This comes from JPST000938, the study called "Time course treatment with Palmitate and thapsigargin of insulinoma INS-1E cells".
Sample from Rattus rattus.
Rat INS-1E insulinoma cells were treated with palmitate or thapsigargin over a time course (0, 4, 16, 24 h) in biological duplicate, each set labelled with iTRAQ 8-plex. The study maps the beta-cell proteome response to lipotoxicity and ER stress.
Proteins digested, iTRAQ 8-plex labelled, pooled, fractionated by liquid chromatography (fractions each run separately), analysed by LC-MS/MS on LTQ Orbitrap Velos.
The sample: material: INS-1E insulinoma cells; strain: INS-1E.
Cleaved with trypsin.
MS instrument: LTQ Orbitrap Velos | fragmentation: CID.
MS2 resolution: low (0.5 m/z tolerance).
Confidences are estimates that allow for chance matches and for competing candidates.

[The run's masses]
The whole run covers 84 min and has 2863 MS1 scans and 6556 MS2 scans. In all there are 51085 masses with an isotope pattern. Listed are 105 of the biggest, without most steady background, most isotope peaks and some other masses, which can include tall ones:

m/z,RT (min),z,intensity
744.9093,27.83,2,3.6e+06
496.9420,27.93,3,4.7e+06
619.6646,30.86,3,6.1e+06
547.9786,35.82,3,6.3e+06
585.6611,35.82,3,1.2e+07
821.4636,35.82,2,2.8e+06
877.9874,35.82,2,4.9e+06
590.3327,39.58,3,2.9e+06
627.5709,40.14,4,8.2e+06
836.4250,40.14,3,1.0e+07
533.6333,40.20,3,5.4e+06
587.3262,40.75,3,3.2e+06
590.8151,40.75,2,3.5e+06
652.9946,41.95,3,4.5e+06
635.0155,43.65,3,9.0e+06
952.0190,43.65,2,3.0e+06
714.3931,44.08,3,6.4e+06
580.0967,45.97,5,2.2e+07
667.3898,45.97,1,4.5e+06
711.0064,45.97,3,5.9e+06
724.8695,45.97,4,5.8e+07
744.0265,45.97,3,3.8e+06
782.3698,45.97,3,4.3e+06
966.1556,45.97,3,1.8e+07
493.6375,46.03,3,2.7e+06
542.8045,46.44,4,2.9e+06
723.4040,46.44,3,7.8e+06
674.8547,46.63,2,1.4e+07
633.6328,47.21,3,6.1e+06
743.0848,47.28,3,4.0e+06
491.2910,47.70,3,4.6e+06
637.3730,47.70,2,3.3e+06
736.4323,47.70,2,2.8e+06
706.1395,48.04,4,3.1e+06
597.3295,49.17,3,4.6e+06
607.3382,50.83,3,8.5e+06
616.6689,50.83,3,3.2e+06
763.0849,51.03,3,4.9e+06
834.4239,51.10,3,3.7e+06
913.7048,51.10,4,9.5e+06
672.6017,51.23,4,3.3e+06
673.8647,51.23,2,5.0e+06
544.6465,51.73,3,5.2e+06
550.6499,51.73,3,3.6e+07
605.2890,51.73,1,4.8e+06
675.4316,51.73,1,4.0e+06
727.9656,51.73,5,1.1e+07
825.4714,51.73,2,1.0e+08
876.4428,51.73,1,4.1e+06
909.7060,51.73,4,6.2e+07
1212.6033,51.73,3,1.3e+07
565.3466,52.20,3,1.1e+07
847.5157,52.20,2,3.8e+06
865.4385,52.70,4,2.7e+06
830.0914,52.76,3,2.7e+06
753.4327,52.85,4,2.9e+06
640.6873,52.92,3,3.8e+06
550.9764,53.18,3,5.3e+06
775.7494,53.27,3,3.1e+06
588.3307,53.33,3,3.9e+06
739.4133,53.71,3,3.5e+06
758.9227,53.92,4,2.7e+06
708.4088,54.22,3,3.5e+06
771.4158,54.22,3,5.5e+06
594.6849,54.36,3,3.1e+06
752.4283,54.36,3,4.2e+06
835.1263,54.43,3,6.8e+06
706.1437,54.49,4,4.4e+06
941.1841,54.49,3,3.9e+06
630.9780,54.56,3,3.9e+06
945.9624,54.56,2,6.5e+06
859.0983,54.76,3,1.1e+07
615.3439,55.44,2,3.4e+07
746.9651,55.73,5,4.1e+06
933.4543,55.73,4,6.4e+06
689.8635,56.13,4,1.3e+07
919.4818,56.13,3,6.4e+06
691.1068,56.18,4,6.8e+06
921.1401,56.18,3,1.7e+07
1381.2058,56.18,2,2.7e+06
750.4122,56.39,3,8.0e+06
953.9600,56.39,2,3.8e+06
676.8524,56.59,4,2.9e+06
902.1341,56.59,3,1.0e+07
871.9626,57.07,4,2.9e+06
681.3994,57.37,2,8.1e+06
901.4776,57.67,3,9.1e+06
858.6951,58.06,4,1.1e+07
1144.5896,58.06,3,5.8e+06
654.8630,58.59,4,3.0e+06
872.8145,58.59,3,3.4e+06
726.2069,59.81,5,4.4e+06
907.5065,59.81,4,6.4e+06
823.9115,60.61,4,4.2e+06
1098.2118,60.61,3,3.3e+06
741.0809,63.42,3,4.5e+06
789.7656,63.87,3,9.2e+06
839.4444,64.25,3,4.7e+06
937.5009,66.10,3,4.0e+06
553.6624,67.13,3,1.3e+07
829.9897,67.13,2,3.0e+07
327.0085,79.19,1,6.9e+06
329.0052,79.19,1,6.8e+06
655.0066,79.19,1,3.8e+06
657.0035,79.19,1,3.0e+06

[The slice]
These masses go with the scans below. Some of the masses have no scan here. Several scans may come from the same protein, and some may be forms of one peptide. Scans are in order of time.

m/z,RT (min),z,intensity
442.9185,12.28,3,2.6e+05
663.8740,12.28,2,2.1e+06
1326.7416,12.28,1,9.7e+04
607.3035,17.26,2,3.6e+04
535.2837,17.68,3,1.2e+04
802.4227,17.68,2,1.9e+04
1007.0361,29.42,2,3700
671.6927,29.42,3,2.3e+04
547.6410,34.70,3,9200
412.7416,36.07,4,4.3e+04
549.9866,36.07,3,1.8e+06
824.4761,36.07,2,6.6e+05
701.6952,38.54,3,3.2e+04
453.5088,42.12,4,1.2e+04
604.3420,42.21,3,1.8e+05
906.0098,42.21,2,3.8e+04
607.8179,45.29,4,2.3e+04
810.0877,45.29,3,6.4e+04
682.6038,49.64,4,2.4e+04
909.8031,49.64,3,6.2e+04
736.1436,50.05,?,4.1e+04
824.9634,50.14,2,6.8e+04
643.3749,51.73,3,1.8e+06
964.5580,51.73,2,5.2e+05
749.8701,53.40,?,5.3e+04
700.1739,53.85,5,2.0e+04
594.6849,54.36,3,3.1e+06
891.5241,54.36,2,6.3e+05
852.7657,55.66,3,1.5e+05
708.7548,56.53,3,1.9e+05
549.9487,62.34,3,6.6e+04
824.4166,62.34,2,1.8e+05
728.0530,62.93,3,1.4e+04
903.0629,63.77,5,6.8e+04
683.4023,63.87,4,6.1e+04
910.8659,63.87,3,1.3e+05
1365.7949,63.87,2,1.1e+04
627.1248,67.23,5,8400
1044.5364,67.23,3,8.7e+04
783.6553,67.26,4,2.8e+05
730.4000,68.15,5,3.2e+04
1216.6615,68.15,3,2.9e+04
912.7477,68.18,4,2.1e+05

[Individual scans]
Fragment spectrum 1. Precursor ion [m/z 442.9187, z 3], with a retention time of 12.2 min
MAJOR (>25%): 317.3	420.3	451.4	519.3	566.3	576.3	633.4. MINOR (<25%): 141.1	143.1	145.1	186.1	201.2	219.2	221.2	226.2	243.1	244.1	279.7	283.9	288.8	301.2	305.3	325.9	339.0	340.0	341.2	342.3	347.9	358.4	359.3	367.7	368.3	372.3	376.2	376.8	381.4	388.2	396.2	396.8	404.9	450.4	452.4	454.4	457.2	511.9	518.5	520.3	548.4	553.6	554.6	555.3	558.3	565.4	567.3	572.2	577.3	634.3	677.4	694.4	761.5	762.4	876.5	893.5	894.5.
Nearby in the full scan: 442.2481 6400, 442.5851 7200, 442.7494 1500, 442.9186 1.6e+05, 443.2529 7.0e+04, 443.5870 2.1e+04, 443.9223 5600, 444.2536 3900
Labelled peaks:
451.4 y1 +K[iTRAQ8plex]
226.2 y1^2
566.3 y2 +D
283.9 y2^2
694.4 y3 +Q
347.9 y3^2
376.2 y4^2 +G
404.9 y5^2 +G
454.4 y6^2 +V
420.3 b1 +[iTRAQ8plex]-D
519.3 b2 +V
576.3 b3 +G
288.8 b3^2
633.4 b4 +G
317.3 b4^2
761.5 b5 +Q
381.4 b5^2
876.5 b6 +D
677.4 y3-NH3
558.3 b3-H2O
452.4 y1 M+1
520.3 b2 M+1
567.3 y2 M+1
577.3 b3 M+1
634.3 b4 M+1
762.4 b5 M+1
Proposed peptide: [iTRAQ8plex]-DVGGQDK[iTRAQ8plex]
P(correct): 0.99
Alternatives: none
Protein: ADP-ribosylation factor 1 (Arf1, P84079, Rattus norvegicus) (or a close relative)

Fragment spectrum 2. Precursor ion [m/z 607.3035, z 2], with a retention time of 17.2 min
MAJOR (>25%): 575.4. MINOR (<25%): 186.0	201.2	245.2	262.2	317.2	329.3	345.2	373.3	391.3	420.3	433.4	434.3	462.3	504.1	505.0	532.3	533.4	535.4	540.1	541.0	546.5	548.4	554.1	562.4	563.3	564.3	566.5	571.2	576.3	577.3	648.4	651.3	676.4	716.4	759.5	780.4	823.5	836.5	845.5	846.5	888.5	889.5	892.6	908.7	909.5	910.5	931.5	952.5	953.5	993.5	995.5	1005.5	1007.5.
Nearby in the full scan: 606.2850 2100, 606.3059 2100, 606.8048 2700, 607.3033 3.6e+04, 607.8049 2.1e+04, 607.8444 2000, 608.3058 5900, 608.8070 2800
Labelled peaks:
262.2 y2 +SR
651.3 y5 +LM[Oxidation]E
780.4 y6 +E
434.3 b1 +[iTRAQ8plex]-E
563.3 b2 +E
952.5 b5 +LM[Oxidation]E
564.3 b2 M+1
953.5 b5 M+1
Proposed peptide: [iTRAQ8plex]-EELM[Oxidation]ESR
P(correct): 0.90
Alternatives: none
Protein: a variant or close relative of Lamin-B1 (Lmnb1, P70615, Rattus norvegicus)

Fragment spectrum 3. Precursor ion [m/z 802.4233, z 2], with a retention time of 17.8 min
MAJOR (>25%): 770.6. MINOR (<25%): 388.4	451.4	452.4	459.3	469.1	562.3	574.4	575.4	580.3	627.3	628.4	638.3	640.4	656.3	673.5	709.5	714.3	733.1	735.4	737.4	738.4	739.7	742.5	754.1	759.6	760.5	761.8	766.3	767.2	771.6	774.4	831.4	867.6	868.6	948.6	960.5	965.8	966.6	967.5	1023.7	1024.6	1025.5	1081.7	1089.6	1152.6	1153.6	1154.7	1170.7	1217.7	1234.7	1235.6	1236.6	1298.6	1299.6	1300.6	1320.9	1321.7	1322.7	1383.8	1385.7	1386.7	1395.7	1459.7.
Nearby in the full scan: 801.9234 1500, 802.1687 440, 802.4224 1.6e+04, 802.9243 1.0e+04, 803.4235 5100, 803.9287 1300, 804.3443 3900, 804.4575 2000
Labelled peaks:
451.4 y1 +K[iTRAQ8plex]
580.3 y2 +E
709.5 y3 +E
966.6 y6 +VSA
1081.7 y7 +D
1152.6 y8 +A
638.3 b3 +[iTRAQ8plex]-M[Oxidation]AD
737.4 b4 +V
1024.6 b7 +SAE
1153.6 b8 +E
562.3 y2-H2O
738.4 b4 M+1
967.5 y6 M+1
1025.5 b7 M+1
1154.7 b8 M+1
Proposed peptide: [iTRAQ8plex]-M[Oxidation]ADVSAEEK[iTRAQ8plex]
P(correct): 0.99
Alternatives: none
Protein: Ubiquitin-associated domain-containing protein 1 (Ubac1, Q5XIR9, Rattus norvegicus)

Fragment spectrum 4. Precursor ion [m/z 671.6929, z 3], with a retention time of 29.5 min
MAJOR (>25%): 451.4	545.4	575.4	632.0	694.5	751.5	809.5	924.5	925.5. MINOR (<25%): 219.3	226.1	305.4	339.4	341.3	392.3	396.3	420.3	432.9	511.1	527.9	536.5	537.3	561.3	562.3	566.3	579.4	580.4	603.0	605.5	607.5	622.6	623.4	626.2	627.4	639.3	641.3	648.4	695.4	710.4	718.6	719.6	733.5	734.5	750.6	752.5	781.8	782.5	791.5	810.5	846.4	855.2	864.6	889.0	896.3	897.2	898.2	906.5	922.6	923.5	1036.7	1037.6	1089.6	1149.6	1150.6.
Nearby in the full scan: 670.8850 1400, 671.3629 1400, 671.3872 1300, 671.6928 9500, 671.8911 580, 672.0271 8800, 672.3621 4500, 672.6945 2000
Labelled peaks:
451.4 y1 +K[iTRAQ8plex]
226.1 y1^2
579.4 y2 +Q
694.5 y3 +D
751.5 y4 +G
864.6 y5 +L
432.9 y5^2
1089.6 y7 +PQ
545.4 y7^2
603.0 y8^2 +D
392.3 b1 +[iTRAQ8plex]-S
566.3 b3 +SS
623.4 b4 +G
710.4 b5 +S
809.5 b6 +V
924.5 b7 +D
1149.6 b9 +PQ
575.4 b9^2
632.0 b10^2 +L
562.3 y2-NH3
733.5 y4-H2O
734.5 y4-NH3
536.5 y7-H2O^2
605.5 b4-H2O
791.5 b6-H2O
906.5 b7-H2O
580.4 y2 M+1
695.4 y3 M+1
752.5 y4 M+1
810.5 b6 M+1
925.5 b7 M+1
1150.6 b9 M+1
Proposed peptide: [iTRAQ8plex]-SSSGSVDPQLGDQK[iTRAQ8plex]
P(correct): 0.99
Alternatives: none
Protein: Voltage-dependent T-type calcium channel subunit alpha-1H (Cacna1h, Q9EQ60, Rattus norvegicus)

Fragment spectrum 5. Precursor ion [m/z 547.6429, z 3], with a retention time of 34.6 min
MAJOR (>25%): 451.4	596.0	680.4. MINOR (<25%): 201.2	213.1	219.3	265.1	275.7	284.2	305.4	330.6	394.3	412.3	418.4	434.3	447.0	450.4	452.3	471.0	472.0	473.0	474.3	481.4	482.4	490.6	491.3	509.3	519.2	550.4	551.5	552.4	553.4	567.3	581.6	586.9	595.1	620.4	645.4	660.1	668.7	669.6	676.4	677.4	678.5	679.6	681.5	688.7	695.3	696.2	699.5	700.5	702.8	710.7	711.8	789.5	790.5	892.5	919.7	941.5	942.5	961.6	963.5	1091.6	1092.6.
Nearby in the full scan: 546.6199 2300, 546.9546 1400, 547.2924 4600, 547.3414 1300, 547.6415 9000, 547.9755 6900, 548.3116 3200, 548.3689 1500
Labelled peaks:
451.4 y1 +K[iTRAQ8plex]
550.4 y2 +V
678.5 y3 +Q
961.6 y6 +PDA
481.4 y6^2
567.3 b2 +[iTRAQ8plex]-M[Oxidation]D
680.4 b3 +L
892.5 b5 +PD
447.0 b5^2
963.5 b6 +A
1091.6 b7 +Q
596.0 b8^2 +V
434.3 y1-NH3
551.5 y2 M+1
681.5 b3 M+1
1092.6 b7 M+1
Proposed peptide: [iTRAQ8plex]-M[Oxidation]DLPDAQVK[iTRAQ8plex]
P(correct): 0.99
Alternatives: none
Protein: GTP-binding protein 10 (Gtpbp10, A6K260, Rattus norvegicus)

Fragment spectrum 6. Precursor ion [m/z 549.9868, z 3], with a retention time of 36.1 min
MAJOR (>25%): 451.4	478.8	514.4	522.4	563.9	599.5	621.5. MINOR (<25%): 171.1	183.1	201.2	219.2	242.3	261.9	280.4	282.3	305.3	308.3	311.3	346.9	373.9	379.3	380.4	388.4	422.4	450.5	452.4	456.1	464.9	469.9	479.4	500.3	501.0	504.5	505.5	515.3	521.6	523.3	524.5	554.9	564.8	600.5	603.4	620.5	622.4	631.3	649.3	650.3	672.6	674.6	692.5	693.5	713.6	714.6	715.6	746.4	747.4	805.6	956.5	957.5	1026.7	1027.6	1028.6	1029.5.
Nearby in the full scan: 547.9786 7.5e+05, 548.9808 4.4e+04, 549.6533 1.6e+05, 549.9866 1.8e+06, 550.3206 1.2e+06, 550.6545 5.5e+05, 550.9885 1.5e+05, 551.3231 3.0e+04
Labelled peaks:
451.4 y1 +K[iTRAQ8plex]
522.4 y2 +A
621.5 y3 +V
311.3 y3^2
692.5 y4 +A
346.9 y4^2
500.3 y7^2 +PPI
649.3 b3 +[iTRAQ8plex]-DND
746.4 b4 +P
373.9 b4^2
422.4 b5^2 +P
956.5 b6 +I
478.8 b6^2
1027.6 b7 +A
514.4 b7^2
563.9 b8^2 +V
599.5 b9^2 +A
469.9 b6-H2O^2
452.4 y1 M+1
523.3 y2 M+1
622.4 y3 M+1
650.3 b3 M+1
693.5 y4 M+1
747.4 b4 M+1
957.5 b6 M+1
1028.6 b7 M+1
Proposed peptide: [iTRAQ8plex]-DNDPPIAVAK[iTRAQ8plex]
P(correct): 0.99
Alternatives: none
Protein: Protein disulfide-isomerase A4 (Pdia4, P38659, Rattus norvegicus)

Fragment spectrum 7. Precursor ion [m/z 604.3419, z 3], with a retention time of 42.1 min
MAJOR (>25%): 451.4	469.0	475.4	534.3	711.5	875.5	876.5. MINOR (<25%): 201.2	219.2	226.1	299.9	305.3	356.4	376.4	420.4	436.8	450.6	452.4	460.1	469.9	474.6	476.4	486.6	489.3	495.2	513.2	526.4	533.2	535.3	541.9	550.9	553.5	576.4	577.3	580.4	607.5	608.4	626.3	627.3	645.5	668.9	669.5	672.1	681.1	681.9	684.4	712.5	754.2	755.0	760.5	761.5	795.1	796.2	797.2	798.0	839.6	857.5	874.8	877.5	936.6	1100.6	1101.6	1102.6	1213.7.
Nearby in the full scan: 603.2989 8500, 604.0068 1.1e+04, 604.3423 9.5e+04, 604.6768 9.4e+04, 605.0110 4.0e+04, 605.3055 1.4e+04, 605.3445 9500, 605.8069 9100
Labelled peaks:
451.4 y1 +K[iTRAQ8plex]
226.1 y1^2
299.9 y2^2 +M[Oxidation]
711.5 y3 +L
356.4 y3^2
839.6 y4 +Q
420.4 y4^2
936.6 y5 +P
469.0 y5^2
526.4 y6^2 +D
668.9 y9^2 +LGD
376.4 b1 +[iTRAQ8plex]-A
475.4 b2 +V
645.5 b4 +LG
760.5 b5 +D
875.5 b6 +D
486.6 b7^2 +P
1100.6 b8 +Q
550.9 b8^2
1213.7 b9 +L
607.5 b9^2
681.1 b10^2 +M[Oxidation]
580.4 y2-H2O
857.5 b6-H2O
541.9 b8-H2O^2
672.1 b10-H2O^2
452.4 y1 M+1
476.4 b2 M+1
712.5 y3 M+1
761.5 b5 M+1
876.5 b6 M+1
1101.6 b8 M+1
Proposed peptide: [iTRAQ8plex]-AVLGDDPQLM[Oxidation]K[iTRAQ8plex]
P(correct): 0.99
Alternatives: none
Protein: TAF6-like RNA polymerase II p300/CBP-associated factor-associated factor 65 kDa subunit 6L (Taf6l, A0A9K3Y8B8, Rattus norvegicus)

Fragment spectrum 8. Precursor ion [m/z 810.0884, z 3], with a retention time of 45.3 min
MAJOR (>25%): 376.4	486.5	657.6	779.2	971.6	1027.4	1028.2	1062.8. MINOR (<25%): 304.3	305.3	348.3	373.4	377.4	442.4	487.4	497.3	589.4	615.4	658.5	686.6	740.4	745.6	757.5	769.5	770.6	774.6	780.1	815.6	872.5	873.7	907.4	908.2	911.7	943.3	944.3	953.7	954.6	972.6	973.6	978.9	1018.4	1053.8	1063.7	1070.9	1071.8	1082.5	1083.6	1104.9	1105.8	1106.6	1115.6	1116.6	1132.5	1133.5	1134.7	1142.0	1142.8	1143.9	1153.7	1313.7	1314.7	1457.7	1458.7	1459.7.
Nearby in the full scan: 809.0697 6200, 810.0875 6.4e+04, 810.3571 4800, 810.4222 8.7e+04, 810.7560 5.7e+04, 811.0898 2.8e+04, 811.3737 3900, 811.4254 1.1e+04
Labelled peaks:
442.4 y4
589.4 y5 +F
745.6 y6 +R
373.4 y6^2
971.6 y8 +PE
486.5 y8^2
1313.7 y11 +VQD
657.6 y11^2
779.2 y14^2 +AGD
907.4 y17^2 +AAD
1027.4 y20^2 +PAA
376.4 b1 +[iTRAQ8plex]-A
615.4 b4 +PAA
686.6 b5 +A
757.5 b6 +A
872.5 b7 +D
1115.6 b10 +AGD
1457.7 b13 +VQD
954.6 y8-NH3
348.3 a1
377.4 b1 M+1
873.7 b7 M+1
972.6 y8 M+1
1116.6 b10 M+1
1314.7 y11 M+1
1458.7 b13 M+1
Proposed peptide: [iTRAQ8plex]-APAAAADAGDVQDPERFPGLR
P(correct): 0.99
Alternatives: none
Protein: Similar to human chromosome 1 open reading frame 198 (C19h1orf198, D3ZY47, Rattus norvegicus)

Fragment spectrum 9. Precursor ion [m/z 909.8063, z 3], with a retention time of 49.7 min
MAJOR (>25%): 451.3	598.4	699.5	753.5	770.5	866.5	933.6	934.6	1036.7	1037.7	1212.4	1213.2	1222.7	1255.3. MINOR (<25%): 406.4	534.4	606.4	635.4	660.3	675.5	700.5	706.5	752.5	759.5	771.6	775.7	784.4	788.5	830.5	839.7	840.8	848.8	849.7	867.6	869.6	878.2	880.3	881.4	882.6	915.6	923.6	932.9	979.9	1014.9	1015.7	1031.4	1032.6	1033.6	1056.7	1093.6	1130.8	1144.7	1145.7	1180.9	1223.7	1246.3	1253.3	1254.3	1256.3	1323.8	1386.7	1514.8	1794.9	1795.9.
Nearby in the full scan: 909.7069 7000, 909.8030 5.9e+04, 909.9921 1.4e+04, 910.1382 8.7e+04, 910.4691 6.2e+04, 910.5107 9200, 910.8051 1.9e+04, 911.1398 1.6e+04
Labelled peaks:
451.3 y1 +K[iTRAQ8plex]
598.4 y2 +M[Oxidation]
699.5 y3 +T
770.5 y4 +A
933.6 y5 +Y
1032.6 y6 +V
406.4 b1 +[iTRAQ8plex]-T
606.4 b3 +SI
866.5 b5 +M[Oxidation]L
923.6 b6 +G
1036.7 b7 +L
1093.6 b8 +G
1222.7 b9 +E
1323.8 b10 +T
784.4 b12^2 +DE
848.8 b13^2 +Q
1794.9 b14 +V
752.5 y4-H2O
915.6 y5-H2O
1386.7 y9-H2O
839.7 b13-H2O^2
1056.7 b17-H2O^2
753.5 y10^2 or b4
700.5 y3 M+1
771.6 y4 M+1
867.6 b5 M+1
934.6 y5 M+1
1033.6 y6 M+1
1037.7 b7 M+1
1223.7 b9 M+1
1795.9 b14 M+1
Proposed peptide: [iTRAQ8plex]-TSIM[Oxidation]LGLGETDEQVYATM[Oxidation]K[iTRAQ8plex]
P(correct): 0.99
Alternatives: none
Protein: Lipoyl synthase, mitochondrial (Lias, Q5XIH4, Rattus norvegicus)

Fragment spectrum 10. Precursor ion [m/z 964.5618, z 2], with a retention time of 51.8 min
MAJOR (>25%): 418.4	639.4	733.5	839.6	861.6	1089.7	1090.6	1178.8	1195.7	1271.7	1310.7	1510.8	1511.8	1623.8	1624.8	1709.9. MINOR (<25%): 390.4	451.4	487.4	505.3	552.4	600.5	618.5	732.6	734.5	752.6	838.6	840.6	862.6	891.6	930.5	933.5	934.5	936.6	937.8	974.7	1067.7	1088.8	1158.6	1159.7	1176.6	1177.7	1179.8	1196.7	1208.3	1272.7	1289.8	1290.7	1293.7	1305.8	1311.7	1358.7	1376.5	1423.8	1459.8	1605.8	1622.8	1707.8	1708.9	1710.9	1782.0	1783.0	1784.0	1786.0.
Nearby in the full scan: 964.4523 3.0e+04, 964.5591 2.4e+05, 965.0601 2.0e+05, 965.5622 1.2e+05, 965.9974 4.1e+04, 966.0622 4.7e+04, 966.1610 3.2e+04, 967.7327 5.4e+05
Labelled peaks:
451.4 y1 +K[iTRAQ8plex]
552.4 y2 +T
639.4 y3 +S
752.6 y4 +L
839.6 y5 +S
1067.7 y7 +ID
1195.7 y8 +Q
1310.7 y9 +D
1423.8 y10 +L
1510.8 y11 +S
418.4 b1 +[iTRAQ8plex]-I
505.3 b2 +S
618.5 b3 +L
733.5 b4 +D
861.6 b5 +Q
974.7 b6 +I
1089.7 b7 +D
1176.6 b8 +S
1289.8 b9 +L
936.6 y6-H2O
1177.7 y8-H2O
1293.7 y9-NH3
487.4 b2-H2O
600.5 b3-H2O
1271.7 b9-H2O
1358.7 b10-H2O
1459.8 b11-H2O
390.4 a1
840.6 y5 M+1
862.6 b5 M+1
1090.6 b7 M+1
1196.7 y8 M+1
1272.7 b9-H2O M+1
1290.7 b9 M+1
1311.7 y9 M+1
1511.8 y11 M+1
Proposed peptide: [iTRAQ8plex]-ISLDQIDSLSTK[iTRAQ8plex]
P(correct): 0.99
Alternatives: none
Protein: DNA primase large subunit (Prim2, O89044, Rattus norvegicus)

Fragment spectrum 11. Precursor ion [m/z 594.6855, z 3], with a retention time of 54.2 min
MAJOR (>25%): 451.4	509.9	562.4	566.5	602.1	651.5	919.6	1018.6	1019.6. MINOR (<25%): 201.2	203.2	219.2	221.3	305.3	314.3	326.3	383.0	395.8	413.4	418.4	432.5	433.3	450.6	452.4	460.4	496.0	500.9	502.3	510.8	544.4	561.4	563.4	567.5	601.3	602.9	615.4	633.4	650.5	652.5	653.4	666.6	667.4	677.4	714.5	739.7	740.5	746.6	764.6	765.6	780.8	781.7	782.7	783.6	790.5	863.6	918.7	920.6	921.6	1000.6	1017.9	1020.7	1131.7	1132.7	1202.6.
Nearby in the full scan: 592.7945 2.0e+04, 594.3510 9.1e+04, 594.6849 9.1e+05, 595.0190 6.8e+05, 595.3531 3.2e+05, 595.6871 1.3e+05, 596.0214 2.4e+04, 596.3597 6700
Labelled peaks:
451.4 y1 +K[iTRAQ8plex]
651.5 y3 +AE
326.3 y3^2
764.6 y4 +L
383.0 y4^2
863.6 y5 +V
432.5 y5^2
418.4 b1 +[iTRAQ8plex]-I
562.4 b3 +SG
677.4 b4 +D
790.5 b5 +L
395.8 b5^2
919.6 b6 +E
460.4 b6^2
1018.6 b7 +V
509.9 b7^2
1131.7 b8 +L
566.5 b8^2
602.1 b9^2 +A
666.6 b10^2 +E
633.4 y3-H2O
746.6 y4-H2O
1000.6 b7-H2O
500.9 b7-H2O^2
452.4 y1 M+1
652.5 y3 M+1
765.6 y4 M+1
920.6 b6 M+1
1019.6 b7 M+1
1132.7 b8 M+1
Proposed peptide: [iTRAQ8plex]-ISGDLEVLAEK[iTRAQ8plex]
P(correct): 0.99
Alternatives: none
Protein: Acidic leucine-rich nuclear phosphoprotein 32 family member A (Anp32a, P49911, Rattus norvegicus)

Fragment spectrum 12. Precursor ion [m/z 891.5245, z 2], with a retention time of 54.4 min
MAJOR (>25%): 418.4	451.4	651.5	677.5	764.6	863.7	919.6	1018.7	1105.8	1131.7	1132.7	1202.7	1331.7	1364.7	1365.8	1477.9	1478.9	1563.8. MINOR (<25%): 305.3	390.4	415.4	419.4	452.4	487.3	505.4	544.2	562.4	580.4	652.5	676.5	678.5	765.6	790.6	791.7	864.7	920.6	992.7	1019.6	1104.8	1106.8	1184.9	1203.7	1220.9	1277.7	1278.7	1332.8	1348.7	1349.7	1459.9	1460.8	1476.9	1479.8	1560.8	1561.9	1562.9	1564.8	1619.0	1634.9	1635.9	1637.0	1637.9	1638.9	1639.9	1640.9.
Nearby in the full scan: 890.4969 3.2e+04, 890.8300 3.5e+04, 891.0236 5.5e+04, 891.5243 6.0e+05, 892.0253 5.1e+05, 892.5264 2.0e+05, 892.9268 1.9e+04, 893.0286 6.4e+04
Same neutral mass as scan 11, in a different charge state and at about the same time. Recurring here: that scan's b5, b6, b7, b8, y1, y3, y4 and y5.
Labelled peaks:
451.4 y1 +K[iTRAQ8plex]
580.4 y2 +E
651.5 y3 +A
764.6 y4 +L
863.7 y5 +V
992.7 y6 +E
1105.8 y7 +L
1220.9 y8 +D
1277.7 y9 +G
1364.7 y10 +S
418.4 b1 +[iTRAQ8plex]-I
505.4 b2 +S
562.4 b3 +G
677.5 b4 +D
790.6 b5 +L
919.6 b6 +E
1018.7 b7 +V
1131.7 b8 +L
1202.7 b9 +A
1331.7 b10 +E
487.3 b2-H2O
1184.9 b9-H2O
390.4 a1
419.4 b1 M+1
452.4 y1 M+1
652.5 y3 M+1
678.5 b4 M+1
765.6 y4 M+1
791.7 b5 M+1
864.7 y5 M+1
920.6 b6 M+1
1019.6 b7 M+1
1106.8 y7 M+1
1132.7 b8 M+1
1278.7 y9 M+1
1332.8 b10 M+1
1365.8 y10 M+1
Proposed peptide: [iTRAQ8plex]-ISGDLEVLAEK[iTRAQ8plex]
P(correct): 0.99
Alternatives: none
Protein: Acidic leucine-rich nuclear phosphoprotein 32 family member A (Anp32a, P49911, Rattus norvegicus)

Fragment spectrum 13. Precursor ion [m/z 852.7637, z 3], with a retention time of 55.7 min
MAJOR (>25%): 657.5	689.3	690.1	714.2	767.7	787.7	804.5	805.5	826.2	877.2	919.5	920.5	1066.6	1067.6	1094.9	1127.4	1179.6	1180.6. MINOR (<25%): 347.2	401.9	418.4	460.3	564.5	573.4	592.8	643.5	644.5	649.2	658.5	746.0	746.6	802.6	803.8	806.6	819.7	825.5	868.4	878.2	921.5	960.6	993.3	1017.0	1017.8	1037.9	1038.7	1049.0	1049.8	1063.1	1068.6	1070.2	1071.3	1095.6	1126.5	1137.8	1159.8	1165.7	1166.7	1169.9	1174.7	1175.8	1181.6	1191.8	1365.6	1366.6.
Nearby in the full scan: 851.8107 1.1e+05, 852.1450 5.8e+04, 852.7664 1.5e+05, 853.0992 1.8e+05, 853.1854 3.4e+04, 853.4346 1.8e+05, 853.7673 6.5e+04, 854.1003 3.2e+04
Labelled peaks:
347.2 y3 +GDR
460.3 y4 +L
573.4 y5 +L
644.5 y6 +A
919.5 y8 +DC[Carbamidomethyl]
1066.6 y9 +F
1179.6 y10 +L
1365.6 y12 +GE
1070.2 y18^2
418.4 b1 +[iTRAQ8plex]-L
802.6 b4 +LRD
401.9 b4^2
689.3 b9^2
746.0 b10^2 +L
819.7 b11^2 +F
877.2 b12^2 +D
1049.0 b15^2 +C[Carbamidomethyl]AL
804.5 y7 or y14^2
1191.8 b7 or b18^2
920.5 y8 M+1
1067.6 y9 M+1
1366.6 y12 M+1
Proposed peptide: [iTRAQ8plex]-LLRDM[Oxidation]NQGELFDC[Carbamidomethyl]ALLGDR
P(correct): 0.99
Alternatives: none
Protein: Deubiquitinating protein VCPIP1 (Vcpip1, Q8CF97, Rattus norvegicus)

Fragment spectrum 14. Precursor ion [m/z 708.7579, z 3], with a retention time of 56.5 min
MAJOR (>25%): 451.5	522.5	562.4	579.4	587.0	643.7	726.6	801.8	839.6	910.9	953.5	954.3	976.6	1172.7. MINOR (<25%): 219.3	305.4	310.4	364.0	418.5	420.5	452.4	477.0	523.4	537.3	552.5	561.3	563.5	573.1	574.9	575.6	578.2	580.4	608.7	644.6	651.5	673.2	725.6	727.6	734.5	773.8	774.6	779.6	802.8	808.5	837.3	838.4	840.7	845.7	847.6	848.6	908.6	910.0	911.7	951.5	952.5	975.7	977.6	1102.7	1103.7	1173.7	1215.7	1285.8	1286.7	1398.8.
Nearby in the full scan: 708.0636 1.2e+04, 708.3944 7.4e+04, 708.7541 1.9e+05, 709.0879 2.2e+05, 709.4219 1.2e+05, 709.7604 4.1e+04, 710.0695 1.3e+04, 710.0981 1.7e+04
Labelled peaks:
451.5 y1 +K[iTRAQ8plex]
579.4 y2 +Q
726.6 y3 +F
364.0 y3^2
839.6 y4 +L
420.5 y4^2
952.5 y5 +I
477.0 y5^2
574.9 y7^2 +PV
734.5 b5
847.6 b6 +I
976.6 b7 +E
537.3 b8^2 +P
1172.7 b9 +V
587.0 b9^2
1285.8 b10 +I
643.7 b10^2
1398.8 b11 +L
773.8 b12^2 +F
837.3 b13^2 +Q
561.3 y2-H2O
562.4 y2-NH3
808.5 y12-H2O^2
452.4 y1 M+1
563.5 y2-NH3 M+1
580.4 y2 M+1
727.6 y3 M+1
840.7 y4 M+1
848.6 b6 M+1
977.6 b7 M+1
1173.7 b9 M+1
1286.7 b10 M+1
Proposed peptide: [iTRAQ8plex]-SVGN[Deamidated]AIEPVILFQK[iTRAQ8plex]
P(correct): 0.90
Alternatives: none
Protein: Microtubule-associated protein 1B (Map1b, P15205, Rattus norvegicus)

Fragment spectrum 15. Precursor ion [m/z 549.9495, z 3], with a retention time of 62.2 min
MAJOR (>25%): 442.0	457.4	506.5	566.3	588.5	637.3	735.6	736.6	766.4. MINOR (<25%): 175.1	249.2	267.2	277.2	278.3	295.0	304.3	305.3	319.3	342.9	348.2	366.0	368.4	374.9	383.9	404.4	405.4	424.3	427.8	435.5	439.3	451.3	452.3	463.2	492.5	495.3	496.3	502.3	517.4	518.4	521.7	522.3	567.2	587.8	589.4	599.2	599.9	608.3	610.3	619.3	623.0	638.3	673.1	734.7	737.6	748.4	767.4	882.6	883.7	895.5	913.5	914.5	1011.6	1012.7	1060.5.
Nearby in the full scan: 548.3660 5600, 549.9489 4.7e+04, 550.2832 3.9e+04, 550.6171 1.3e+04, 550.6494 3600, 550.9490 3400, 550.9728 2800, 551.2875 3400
Labelled peaks:
175.1 y1 +R
304.3 y2 +E
451.3 y3 +M[Oxidation]
566.3 y4 +D
637.3 y5 +A
319.3 y5^2
766.4 y6 +E
383.9 y6^2
913.5 y7 +F
457.4 y7^2
1060.5 y8 +F
623.0 y10^2 +LA
404.4 b1 +[iTRAQ8plex]-V
517.4 b2 +L
588.5 b3 +A
295.0 b3^2
735.6 b4 +F
368.4 b4^2
882.6 b5 +F
442.0 b5^2
1011.6 b6 +E
506.5 b6^2
673.1 b9^2 +ADM[Oxidation]
619.3 y5-H2O
748.4 y6-H2O
895.5 y7-H2O
405.4 b1 M+1
452.3 y3 M+1
518.4 b2 M+1
567.2 y4 M+1
589.4 b3 M+1
638.3 y5 M+1
736.6 b4 M+1
767.4 y6 M+1
883.7 b5 M+1
914.5 y7 M+1
1012.7 b6 M+1
Proposed peptide: [iTRAQ8plex]-VLAFFEADM[Oxidation]ER
P(correct): 0.99
Alternatives: none
Protein: KIF-binding protein (Kifbp, Q4G074, Rattus norvegicus)

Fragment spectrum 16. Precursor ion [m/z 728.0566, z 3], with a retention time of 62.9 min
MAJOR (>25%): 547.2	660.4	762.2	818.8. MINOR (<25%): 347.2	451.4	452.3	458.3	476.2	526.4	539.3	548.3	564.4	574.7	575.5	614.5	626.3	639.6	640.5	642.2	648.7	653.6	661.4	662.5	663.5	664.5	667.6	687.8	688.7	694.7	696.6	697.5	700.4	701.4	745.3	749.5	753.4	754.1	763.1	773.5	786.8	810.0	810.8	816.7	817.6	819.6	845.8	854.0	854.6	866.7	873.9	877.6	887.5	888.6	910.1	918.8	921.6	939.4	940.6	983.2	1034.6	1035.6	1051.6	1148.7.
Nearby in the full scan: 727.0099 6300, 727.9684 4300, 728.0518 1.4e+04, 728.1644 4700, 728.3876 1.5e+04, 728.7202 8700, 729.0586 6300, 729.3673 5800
Labelled peaks:
347.2 y3 +N[Deamidated]GR
476.2 y4 +E
547.2 y5 +A
660.4 y6 +L
773.5 y7 +L
887.5 y8 +N
1034.6 y9 +M[Oxidation]
539.3 b2 +[iTRAQ8plex]-FS
749.5 b4 +PL
921.6 b6 +TA
1035.6 b7 +N
1148.7 b8 +L
762.2 b11^2 +M[Oxidation]NL
818.8 b12^2 +L
854.0 b13^2 +A
918.8 b14^2 +E
458.3 y4-H2O
574.7 y10^2 or b8^2
548.3 y5 M+1
661.4 y6 M+1
888.6 y8 M+1
Proposed peptide: [iTRAQ8plex]-FSPLTANLM[Oxidation]NLLAEN[Deamidated]GR
P(correct): 0.90
Alternatives: none
Protein: ATP synthase peripheral stalk subunit OSCP, mitochondrial (Atp5po, Q06647, Rattus norvegicus)

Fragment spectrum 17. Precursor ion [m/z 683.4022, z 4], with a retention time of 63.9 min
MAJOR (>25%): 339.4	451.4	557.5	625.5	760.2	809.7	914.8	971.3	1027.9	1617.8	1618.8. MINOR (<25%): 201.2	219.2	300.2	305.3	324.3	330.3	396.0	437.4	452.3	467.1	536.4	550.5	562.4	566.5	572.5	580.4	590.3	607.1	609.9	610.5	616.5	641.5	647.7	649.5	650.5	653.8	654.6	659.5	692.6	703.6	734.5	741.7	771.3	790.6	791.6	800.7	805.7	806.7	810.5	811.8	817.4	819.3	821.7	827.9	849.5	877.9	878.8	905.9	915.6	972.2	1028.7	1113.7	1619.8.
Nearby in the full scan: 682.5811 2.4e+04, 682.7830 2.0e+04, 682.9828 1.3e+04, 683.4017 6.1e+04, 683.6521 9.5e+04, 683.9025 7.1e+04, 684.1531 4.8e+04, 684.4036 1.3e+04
Labelled peaks:
451.4 y1 +K[iTRAQ8plex]
580.4 y2 +E
339.4 y3^2 +P
790.6 y4 +L
396.0 y4^2
1113.7 y7 +PIL
557.5 y7^2
607.1 y8^2 +V
741.7 y11^2 +GVL
300.2 b3 +[Acetyl]-AGE
201.2 b4^2 +T
817.4 b8
625.5 b9^2 +K[iTRAQ8plex]
653.8 b10^2 +G
703.6 b11^2 +V
760.2 b12^2 +L
1617.8 b13 +V
809.7 b13^2
914.8 b15^2 +PI
971.3 b16^2 +L
1027.9 b17^2 +L
562.4 y2-H2O
659.5 y3-H2O
616.5 b9-H2O^2
800.7 b13-H2O^2
905.9 b15-H2O^2 or b15-NH3^2
452.3 y1 M+1
791.6 y4 M+1
1618.8 b13 M+1
Proposed peptide: [Acetyl]-AGETDGPFK[iTRAQ8plex]GVLVPILLPEK[iTRAQ8plex]
P(correct): 0.99
Alternatives: none
Protein: Mannose-P-dolichol utilization defect 1 protein (Mpdu1, A6HFS6, Rattus norvegicus)

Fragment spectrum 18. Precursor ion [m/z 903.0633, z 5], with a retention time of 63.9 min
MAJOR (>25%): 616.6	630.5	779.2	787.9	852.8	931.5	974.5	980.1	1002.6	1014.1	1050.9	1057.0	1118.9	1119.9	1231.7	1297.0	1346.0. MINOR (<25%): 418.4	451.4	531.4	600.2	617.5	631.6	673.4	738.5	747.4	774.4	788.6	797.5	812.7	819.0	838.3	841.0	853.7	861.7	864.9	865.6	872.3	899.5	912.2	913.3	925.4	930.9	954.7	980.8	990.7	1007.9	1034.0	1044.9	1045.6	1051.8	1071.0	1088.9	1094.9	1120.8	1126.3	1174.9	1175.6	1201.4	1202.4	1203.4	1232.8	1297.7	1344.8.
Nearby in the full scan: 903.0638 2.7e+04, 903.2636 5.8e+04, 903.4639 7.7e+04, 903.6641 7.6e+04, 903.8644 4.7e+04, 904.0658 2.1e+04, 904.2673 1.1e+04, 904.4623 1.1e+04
Labelled peaks:
1297.0 y21^2
980.1 y24^3 +FTP
1057.0 y26^3 +ET
418.4 b1 +[iTRAQ8plex]-L
531.4 b2 +L
630.5 b3 +V
774.4 b5 +GS
990.7 b7 +TD
1231.7 b9 +QL
616.6 b9^2
1344.8 b10 +L
1118.9 y18^2 or b8
1174.9 y29^3 or y19-H2O^2
631.6 b3 M+1
1232.8 b9 M+1
Proposed peptide: [iTRAQ8plex]-LLVGSTDQLLETFTPPEEPTLQPAHW[Dioxidation]LEVSEEERQR
P(correct): 0.25
Alternatives: another sequence or form 0.75
Protein: Ribosome biogenesis protein BOP1 (Bop1, Q562C2, Rattus norvegicus), if the peptide is right

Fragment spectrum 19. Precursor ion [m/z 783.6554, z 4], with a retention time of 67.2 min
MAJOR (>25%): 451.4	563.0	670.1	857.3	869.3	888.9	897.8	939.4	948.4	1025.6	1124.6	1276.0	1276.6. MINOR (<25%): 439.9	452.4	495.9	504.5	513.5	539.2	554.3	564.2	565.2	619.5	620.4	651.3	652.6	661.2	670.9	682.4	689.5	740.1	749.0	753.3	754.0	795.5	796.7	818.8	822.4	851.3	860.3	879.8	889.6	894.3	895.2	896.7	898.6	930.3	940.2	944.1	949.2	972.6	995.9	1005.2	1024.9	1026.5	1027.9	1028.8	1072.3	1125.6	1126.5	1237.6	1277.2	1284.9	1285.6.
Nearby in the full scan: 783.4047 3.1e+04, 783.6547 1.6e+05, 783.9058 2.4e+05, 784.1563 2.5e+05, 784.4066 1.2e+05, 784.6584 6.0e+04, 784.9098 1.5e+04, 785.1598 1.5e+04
Labelled peaks:
451.4 y1 +K[iTRAQ8plex]
651.3 y3 +SI
495.9 y6^2 +SHD
818.8 y11^2
869.3 y12^2 +T
897.8 y13^2 +G
948.4 y14^2 +T
682.4 b3 +[iTRAQ8plex]-DM[Oxidation]D
795.5 b4 +L
896.7 b5 +T
1025.6 b6 +E
1124.6 b7 +V
563.0 b7^2
1237.6 b8 +I
749.0 b11^2 +TGT
1284.9 b20^2
972.6 y6-H2O
796.7 b12-H2O^2
670.1 y15^3 or b9^2
452.4 y1 M+1
1026.5 b6 M+1
1125.6 b7 M+1
Proposed peptide: [iTRAQ8plex]-DM[Oxidation]DLTEVITGTLW[Dioxidation]NLSSHDSIK[iTRAQ8plex]
P(correct): 0.85
Alternatives: another sequence or form 0.15
Protein: Catenin delta 1 (Ctnnd1, A0ABK0LIE1, Rattus norvegicus)

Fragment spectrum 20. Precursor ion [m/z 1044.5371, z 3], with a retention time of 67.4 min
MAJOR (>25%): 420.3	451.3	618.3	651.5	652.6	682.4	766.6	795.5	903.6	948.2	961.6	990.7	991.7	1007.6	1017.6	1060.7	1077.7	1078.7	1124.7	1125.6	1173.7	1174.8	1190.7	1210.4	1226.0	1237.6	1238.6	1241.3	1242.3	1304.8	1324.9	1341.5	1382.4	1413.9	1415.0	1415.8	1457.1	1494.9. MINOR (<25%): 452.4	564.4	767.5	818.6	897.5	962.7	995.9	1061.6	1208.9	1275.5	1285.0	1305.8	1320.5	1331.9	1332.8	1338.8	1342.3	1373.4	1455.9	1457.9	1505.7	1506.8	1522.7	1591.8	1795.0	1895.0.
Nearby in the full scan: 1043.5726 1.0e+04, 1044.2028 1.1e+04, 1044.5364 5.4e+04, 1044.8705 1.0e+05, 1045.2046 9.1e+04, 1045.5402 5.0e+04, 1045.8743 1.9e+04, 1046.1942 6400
The same neutral mass as scan 19, at another charge and at about the same time. Recurring here: scan 19's b7, b8, b20^2, y1, y3, y11^2, y13^2 and y14^2.
Labelled peaks:
451.3 y1 +K[iTRAQ8plex]
564.4 y2 +I
651.5 y3 +S
766.6 y4 +D
903.6 y5 +H
990.7 y6 +S
1077.7 y7 +S
1190.7 y8 +L
1304.8 y9 +N
1522.7 y10 +W[Dioxidation]
818.6 y11^2 +L
897.5 y13^2 +GT
1895.0 y14 +T
948.2 y14^2
1226.0 y19^2
420.3 b1 +[iTRAQ8plex]-D
682.4 b3 +M[Oxidation]D
795.5 b4 +L
1124.7 b7 +TEV
1237.6 b8 +I
1338.8 b9 +T
1241.3 b19^2
1285.0 b20^2 +S
1341.5 b21^2 +I
1060.7 y7-NH3
1505.7 y10-NH3
1007.6 b6-H2O
1591.8 b12-H2O
452.4 y1 M+1
652.6 y3 M+1
991.7 y6 M+1
1061.6 y7-NH3 M+1
1078.7 y7 M+1
1125.6 b7 M+1
1238.6 b8 M+1
1305.8 y9 M+1
1506.8 y10-NH3 M+1
Proposed peptide: [iTRAQ8plex]-DM[Oxidation]DLTEVITGTLW[Dioxidation]NLSSHDSIK[iTRAQ8plex]
P(correct): 0.90
Alternatives: none
Protein: Catenin delta 1 (Ctnnd1, A0ABK0LIE1, Rattus norvegicus)

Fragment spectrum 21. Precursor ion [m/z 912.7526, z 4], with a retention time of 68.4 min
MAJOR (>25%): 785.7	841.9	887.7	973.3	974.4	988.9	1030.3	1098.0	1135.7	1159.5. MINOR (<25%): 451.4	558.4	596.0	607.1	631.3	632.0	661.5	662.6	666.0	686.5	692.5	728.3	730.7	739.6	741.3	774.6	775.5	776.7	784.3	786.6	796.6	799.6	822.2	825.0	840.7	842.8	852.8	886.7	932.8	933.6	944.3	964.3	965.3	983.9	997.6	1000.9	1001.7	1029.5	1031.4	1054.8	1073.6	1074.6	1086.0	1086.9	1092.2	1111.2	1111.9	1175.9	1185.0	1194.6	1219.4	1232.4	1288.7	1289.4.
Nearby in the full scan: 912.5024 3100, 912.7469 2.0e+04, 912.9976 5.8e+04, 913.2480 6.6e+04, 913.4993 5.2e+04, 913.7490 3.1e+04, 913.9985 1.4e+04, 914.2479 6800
Labelled peaks:
451.4 y1 +K[iTRAQ8plex]
692.5 y3 +IQ
607.1 y8^2
728.3 y10^2 +NQ
785.7 y11^2 +D
973.3 y14^2 +DFI
661.5 b4
774.6 b5 +L
887.7 b6 +I
596.0 b9^2 +SSE
739.6 b12^2 +ASE
852.8 b14^2 +LL
983.9 b16^2 +DF
1098.0 b18^2 +ID
964.3 y14-H2O^2
775.5 b5 M+1
Proposed peptide: [iTRAQ8plex]-GEGILISSEASELLDFIDNQGQVHVIQK[iTRAQ8plex]
P(correct): 0.90
Alternatives: none
Protein: Tubulin--tyrosine ligase (Ttl, Q9QXJ0, Rattus norvegicus)

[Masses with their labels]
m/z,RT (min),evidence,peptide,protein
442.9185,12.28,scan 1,[iTRAQ8plex]-DVGGQDK[iTRAQ8plex],Arf1 (or a close relative)
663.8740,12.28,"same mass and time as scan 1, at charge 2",[iTRAQ8plex]-DVGGQDK[iTRAQ8plex],Arf1 (or a close relative)
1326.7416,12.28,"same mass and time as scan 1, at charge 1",[iTRAQ8plex]-DVGGQDK[iTRAQ8plex],Arf1 (or a close relative)
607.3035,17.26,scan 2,[iTRAQ8plex]-EELM[Oxidation]ESR,a variant or close relative of Lmnb1
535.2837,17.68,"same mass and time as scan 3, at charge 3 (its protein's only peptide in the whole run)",[iTRAQ8plex]-M[Oxidation]ADVSAEEK[iTRAQ8plex],Ubac1 (rests on one peptide)
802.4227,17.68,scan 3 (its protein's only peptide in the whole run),[iTRAQ8plex]-M[Oxidation]ADVSAEEK[iTRAQ8plex],Ubac1 (rests on one peptide)
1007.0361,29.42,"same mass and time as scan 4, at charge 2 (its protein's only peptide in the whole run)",[iTRAQ8plex]-SSSGSVDPQLGDQK[iTRAQ8plex],Cacna1h (rests on one peptide)
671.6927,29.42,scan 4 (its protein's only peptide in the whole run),[iTRAQ8plex]-SSSGSVDPQLGDQK[iTRAQ8plex],Cacna1h (rests on one peptide)
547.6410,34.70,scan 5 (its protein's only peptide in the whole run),[iTRAQ8plex]-M[Oxidation]DLPDAQVK[iTRAQ8plex],Gtpbp10 (rests on one peptide)
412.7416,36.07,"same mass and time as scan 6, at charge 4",[iTRAQ8plex]-DNDPPIAVAK[iTRAQ8plex],Pdia4
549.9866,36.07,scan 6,[iTRAQ8plex]-DNDPPIAVAK[iTRAQ8plex],Pdia4
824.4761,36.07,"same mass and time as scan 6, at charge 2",[iTRAQ8plex]-DNDPPIAVAK[iTRAQ8plex],Pdia4
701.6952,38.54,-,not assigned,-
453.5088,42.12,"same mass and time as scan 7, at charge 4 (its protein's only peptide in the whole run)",[iTRAQ8plex]-AVLGDDPQLM[Oxidation]K[iTRAQ8plex],Taf6l (rests on one peptide)
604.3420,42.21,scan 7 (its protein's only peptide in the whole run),[iTRAQ8plex]-AVLGDDPQLM[Oxidation]K[iTRAQ8plex],Taf6l (rests on one peptide)
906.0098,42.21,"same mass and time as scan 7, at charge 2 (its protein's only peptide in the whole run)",[iTRAQ8plex]-AVLGDDPQLM[Oxidation]K[iTRAQ8plex],Taf6l (rests on one peptide)
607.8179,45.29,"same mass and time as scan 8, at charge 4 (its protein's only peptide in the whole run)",[iTRAQ8plex]-APAAAADAGDVQDPERFPGLR,C19h1orf198 (rests on one peptide)
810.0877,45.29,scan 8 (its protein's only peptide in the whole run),[iTRAQ8plex]-APAAAADAGDVQDPERFPGLR,C19h1orf198 (rests on one peptide)
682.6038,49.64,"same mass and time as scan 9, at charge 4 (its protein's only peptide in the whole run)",[iTRAQ8plex]-TSIM[Oxidation]LGLGETDEQVYATM[Oxidation]K[iTRAQ8plex],Lias (rests on one peptide)
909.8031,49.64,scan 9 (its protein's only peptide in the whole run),[iTRAQ8plex]-TSIM[Oxidation]LGLGETDEQVYATM[Oxidation]K[iTRAQ8plex],Lias (rests on one peptide)
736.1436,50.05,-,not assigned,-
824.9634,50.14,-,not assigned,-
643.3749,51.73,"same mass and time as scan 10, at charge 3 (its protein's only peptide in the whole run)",[iTRAQ8plex]-ISLDQIDSLSTK[iTRAQ8plex],Prim2 (rests on one peptide)
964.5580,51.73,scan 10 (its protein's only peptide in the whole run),[iTRAQ8plex]-ISLDQIDSLSTK[iTRAQ8plex],Prim2 (rests on one peptide)
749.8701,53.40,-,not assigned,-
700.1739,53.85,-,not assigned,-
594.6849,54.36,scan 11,[iTRAQ8plex]-ISGDLEVLAEK[iTRAQ8plex],Anp32a
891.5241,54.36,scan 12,[iTRAQ8plex]-ISGDLEVLAEK[iTRAQ8plex],Anp32a
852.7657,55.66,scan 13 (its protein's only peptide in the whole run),[iTRAQ8plex]-LLRDM[Oxidation]NQGELFDC[Carbamidomethyl]ALLGDR,Vcpip1 (rests on one peptide)
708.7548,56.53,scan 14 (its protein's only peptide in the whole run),[iTRAQ8plex]-SVGN[Deamidated]AIEPVILFQK[iTRAQ8plex],Map1b (rests on one peptide)
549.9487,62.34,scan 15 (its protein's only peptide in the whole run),[iTRAQ8plex]-VLAFFEADM[Oxidation]ER,Kifbp (rests on one peptide)
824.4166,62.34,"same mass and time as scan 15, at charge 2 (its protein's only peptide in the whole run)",[iTRAQ8plex]-VLAFFEADM[Oxidation]ER,Kifbp (rests on one peptide)
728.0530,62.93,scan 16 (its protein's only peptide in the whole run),[iTRAQ8plex]-FSPLTANLM[Oxidation]NLLAEN[Deamidated]GR,Atp5po (rests on one peptide)
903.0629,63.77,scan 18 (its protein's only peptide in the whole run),[iTRAQ8plex]-LLVGSTDQLLETFTPPEEPTLQPAHW[Dioxidation]LEVSEEERQR (only a guess),"Bop1, if the peptide is right (rests on one peptide)"
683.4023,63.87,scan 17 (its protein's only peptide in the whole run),[Acetyl]-AGETDGPFK[iTRAQ8plex]GVLVPILLPEK[iTRAQ8plex],Mpdu1 (rests on one peptide)
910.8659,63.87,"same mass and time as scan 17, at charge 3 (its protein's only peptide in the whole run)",[Acetyl]-AGETDGPFK[iTRAQ8plex]GVLVPILLPEK[iTRAQ8plex],Mpdu1 (rests on one peptide)
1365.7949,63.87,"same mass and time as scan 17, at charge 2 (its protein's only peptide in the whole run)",[Acetyl]-AGETDGPFK[iTRAQ8plex]GVLVPILLPEK[iTRAQ8plex],Mpdu1 (rests on one peptide)
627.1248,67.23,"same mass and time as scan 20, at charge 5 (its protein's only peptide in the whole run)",[iTRAQ8plex]-DM[Oxidation]DLTEVITGTLW[Dioxidation]NLSSHDSIK[iTRAQ8plex],Ctnnd1 (rests on one peptide)
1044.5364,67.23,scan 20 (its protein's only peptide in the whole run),[iTRAQ8plex]-DM[Oxidation]DLTEVITGTLW[Dioxidation]NLSSHDSIK[iTRAQ8plex],Ctnnd1 (rests on one peptide)
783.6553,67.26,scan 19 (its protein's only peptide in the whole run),[iTRAQ8plex]-DM[Oxidation]DLTEVITGTLW[Dioxidation]NLSSHDSIK[iTRAQ8plex],Ctnnd1 (rests on one peptide)
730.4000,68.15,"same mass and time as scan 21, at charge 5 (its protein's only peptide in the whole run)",[iTRAQ8plex]-GEGILISSEASELLDFIDNQGQVHVIQK[iTRAQ8plex],Ttl (rests on one peptide)
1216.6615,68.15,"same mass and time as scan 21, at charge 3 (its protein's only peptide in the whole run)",[iTRAQ8plex]-GEGILISSEASELLDFIDNQGQVHVIQK[iTRAQ8plex],Ttl (rests on one peptide)
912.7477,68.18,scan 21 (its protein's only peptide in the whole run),[iTRAQ8plex]-GEGILISSEASELLDFIDNQGQVHVIQK[iTRAQ8plex],Ttl (rests on one peptide)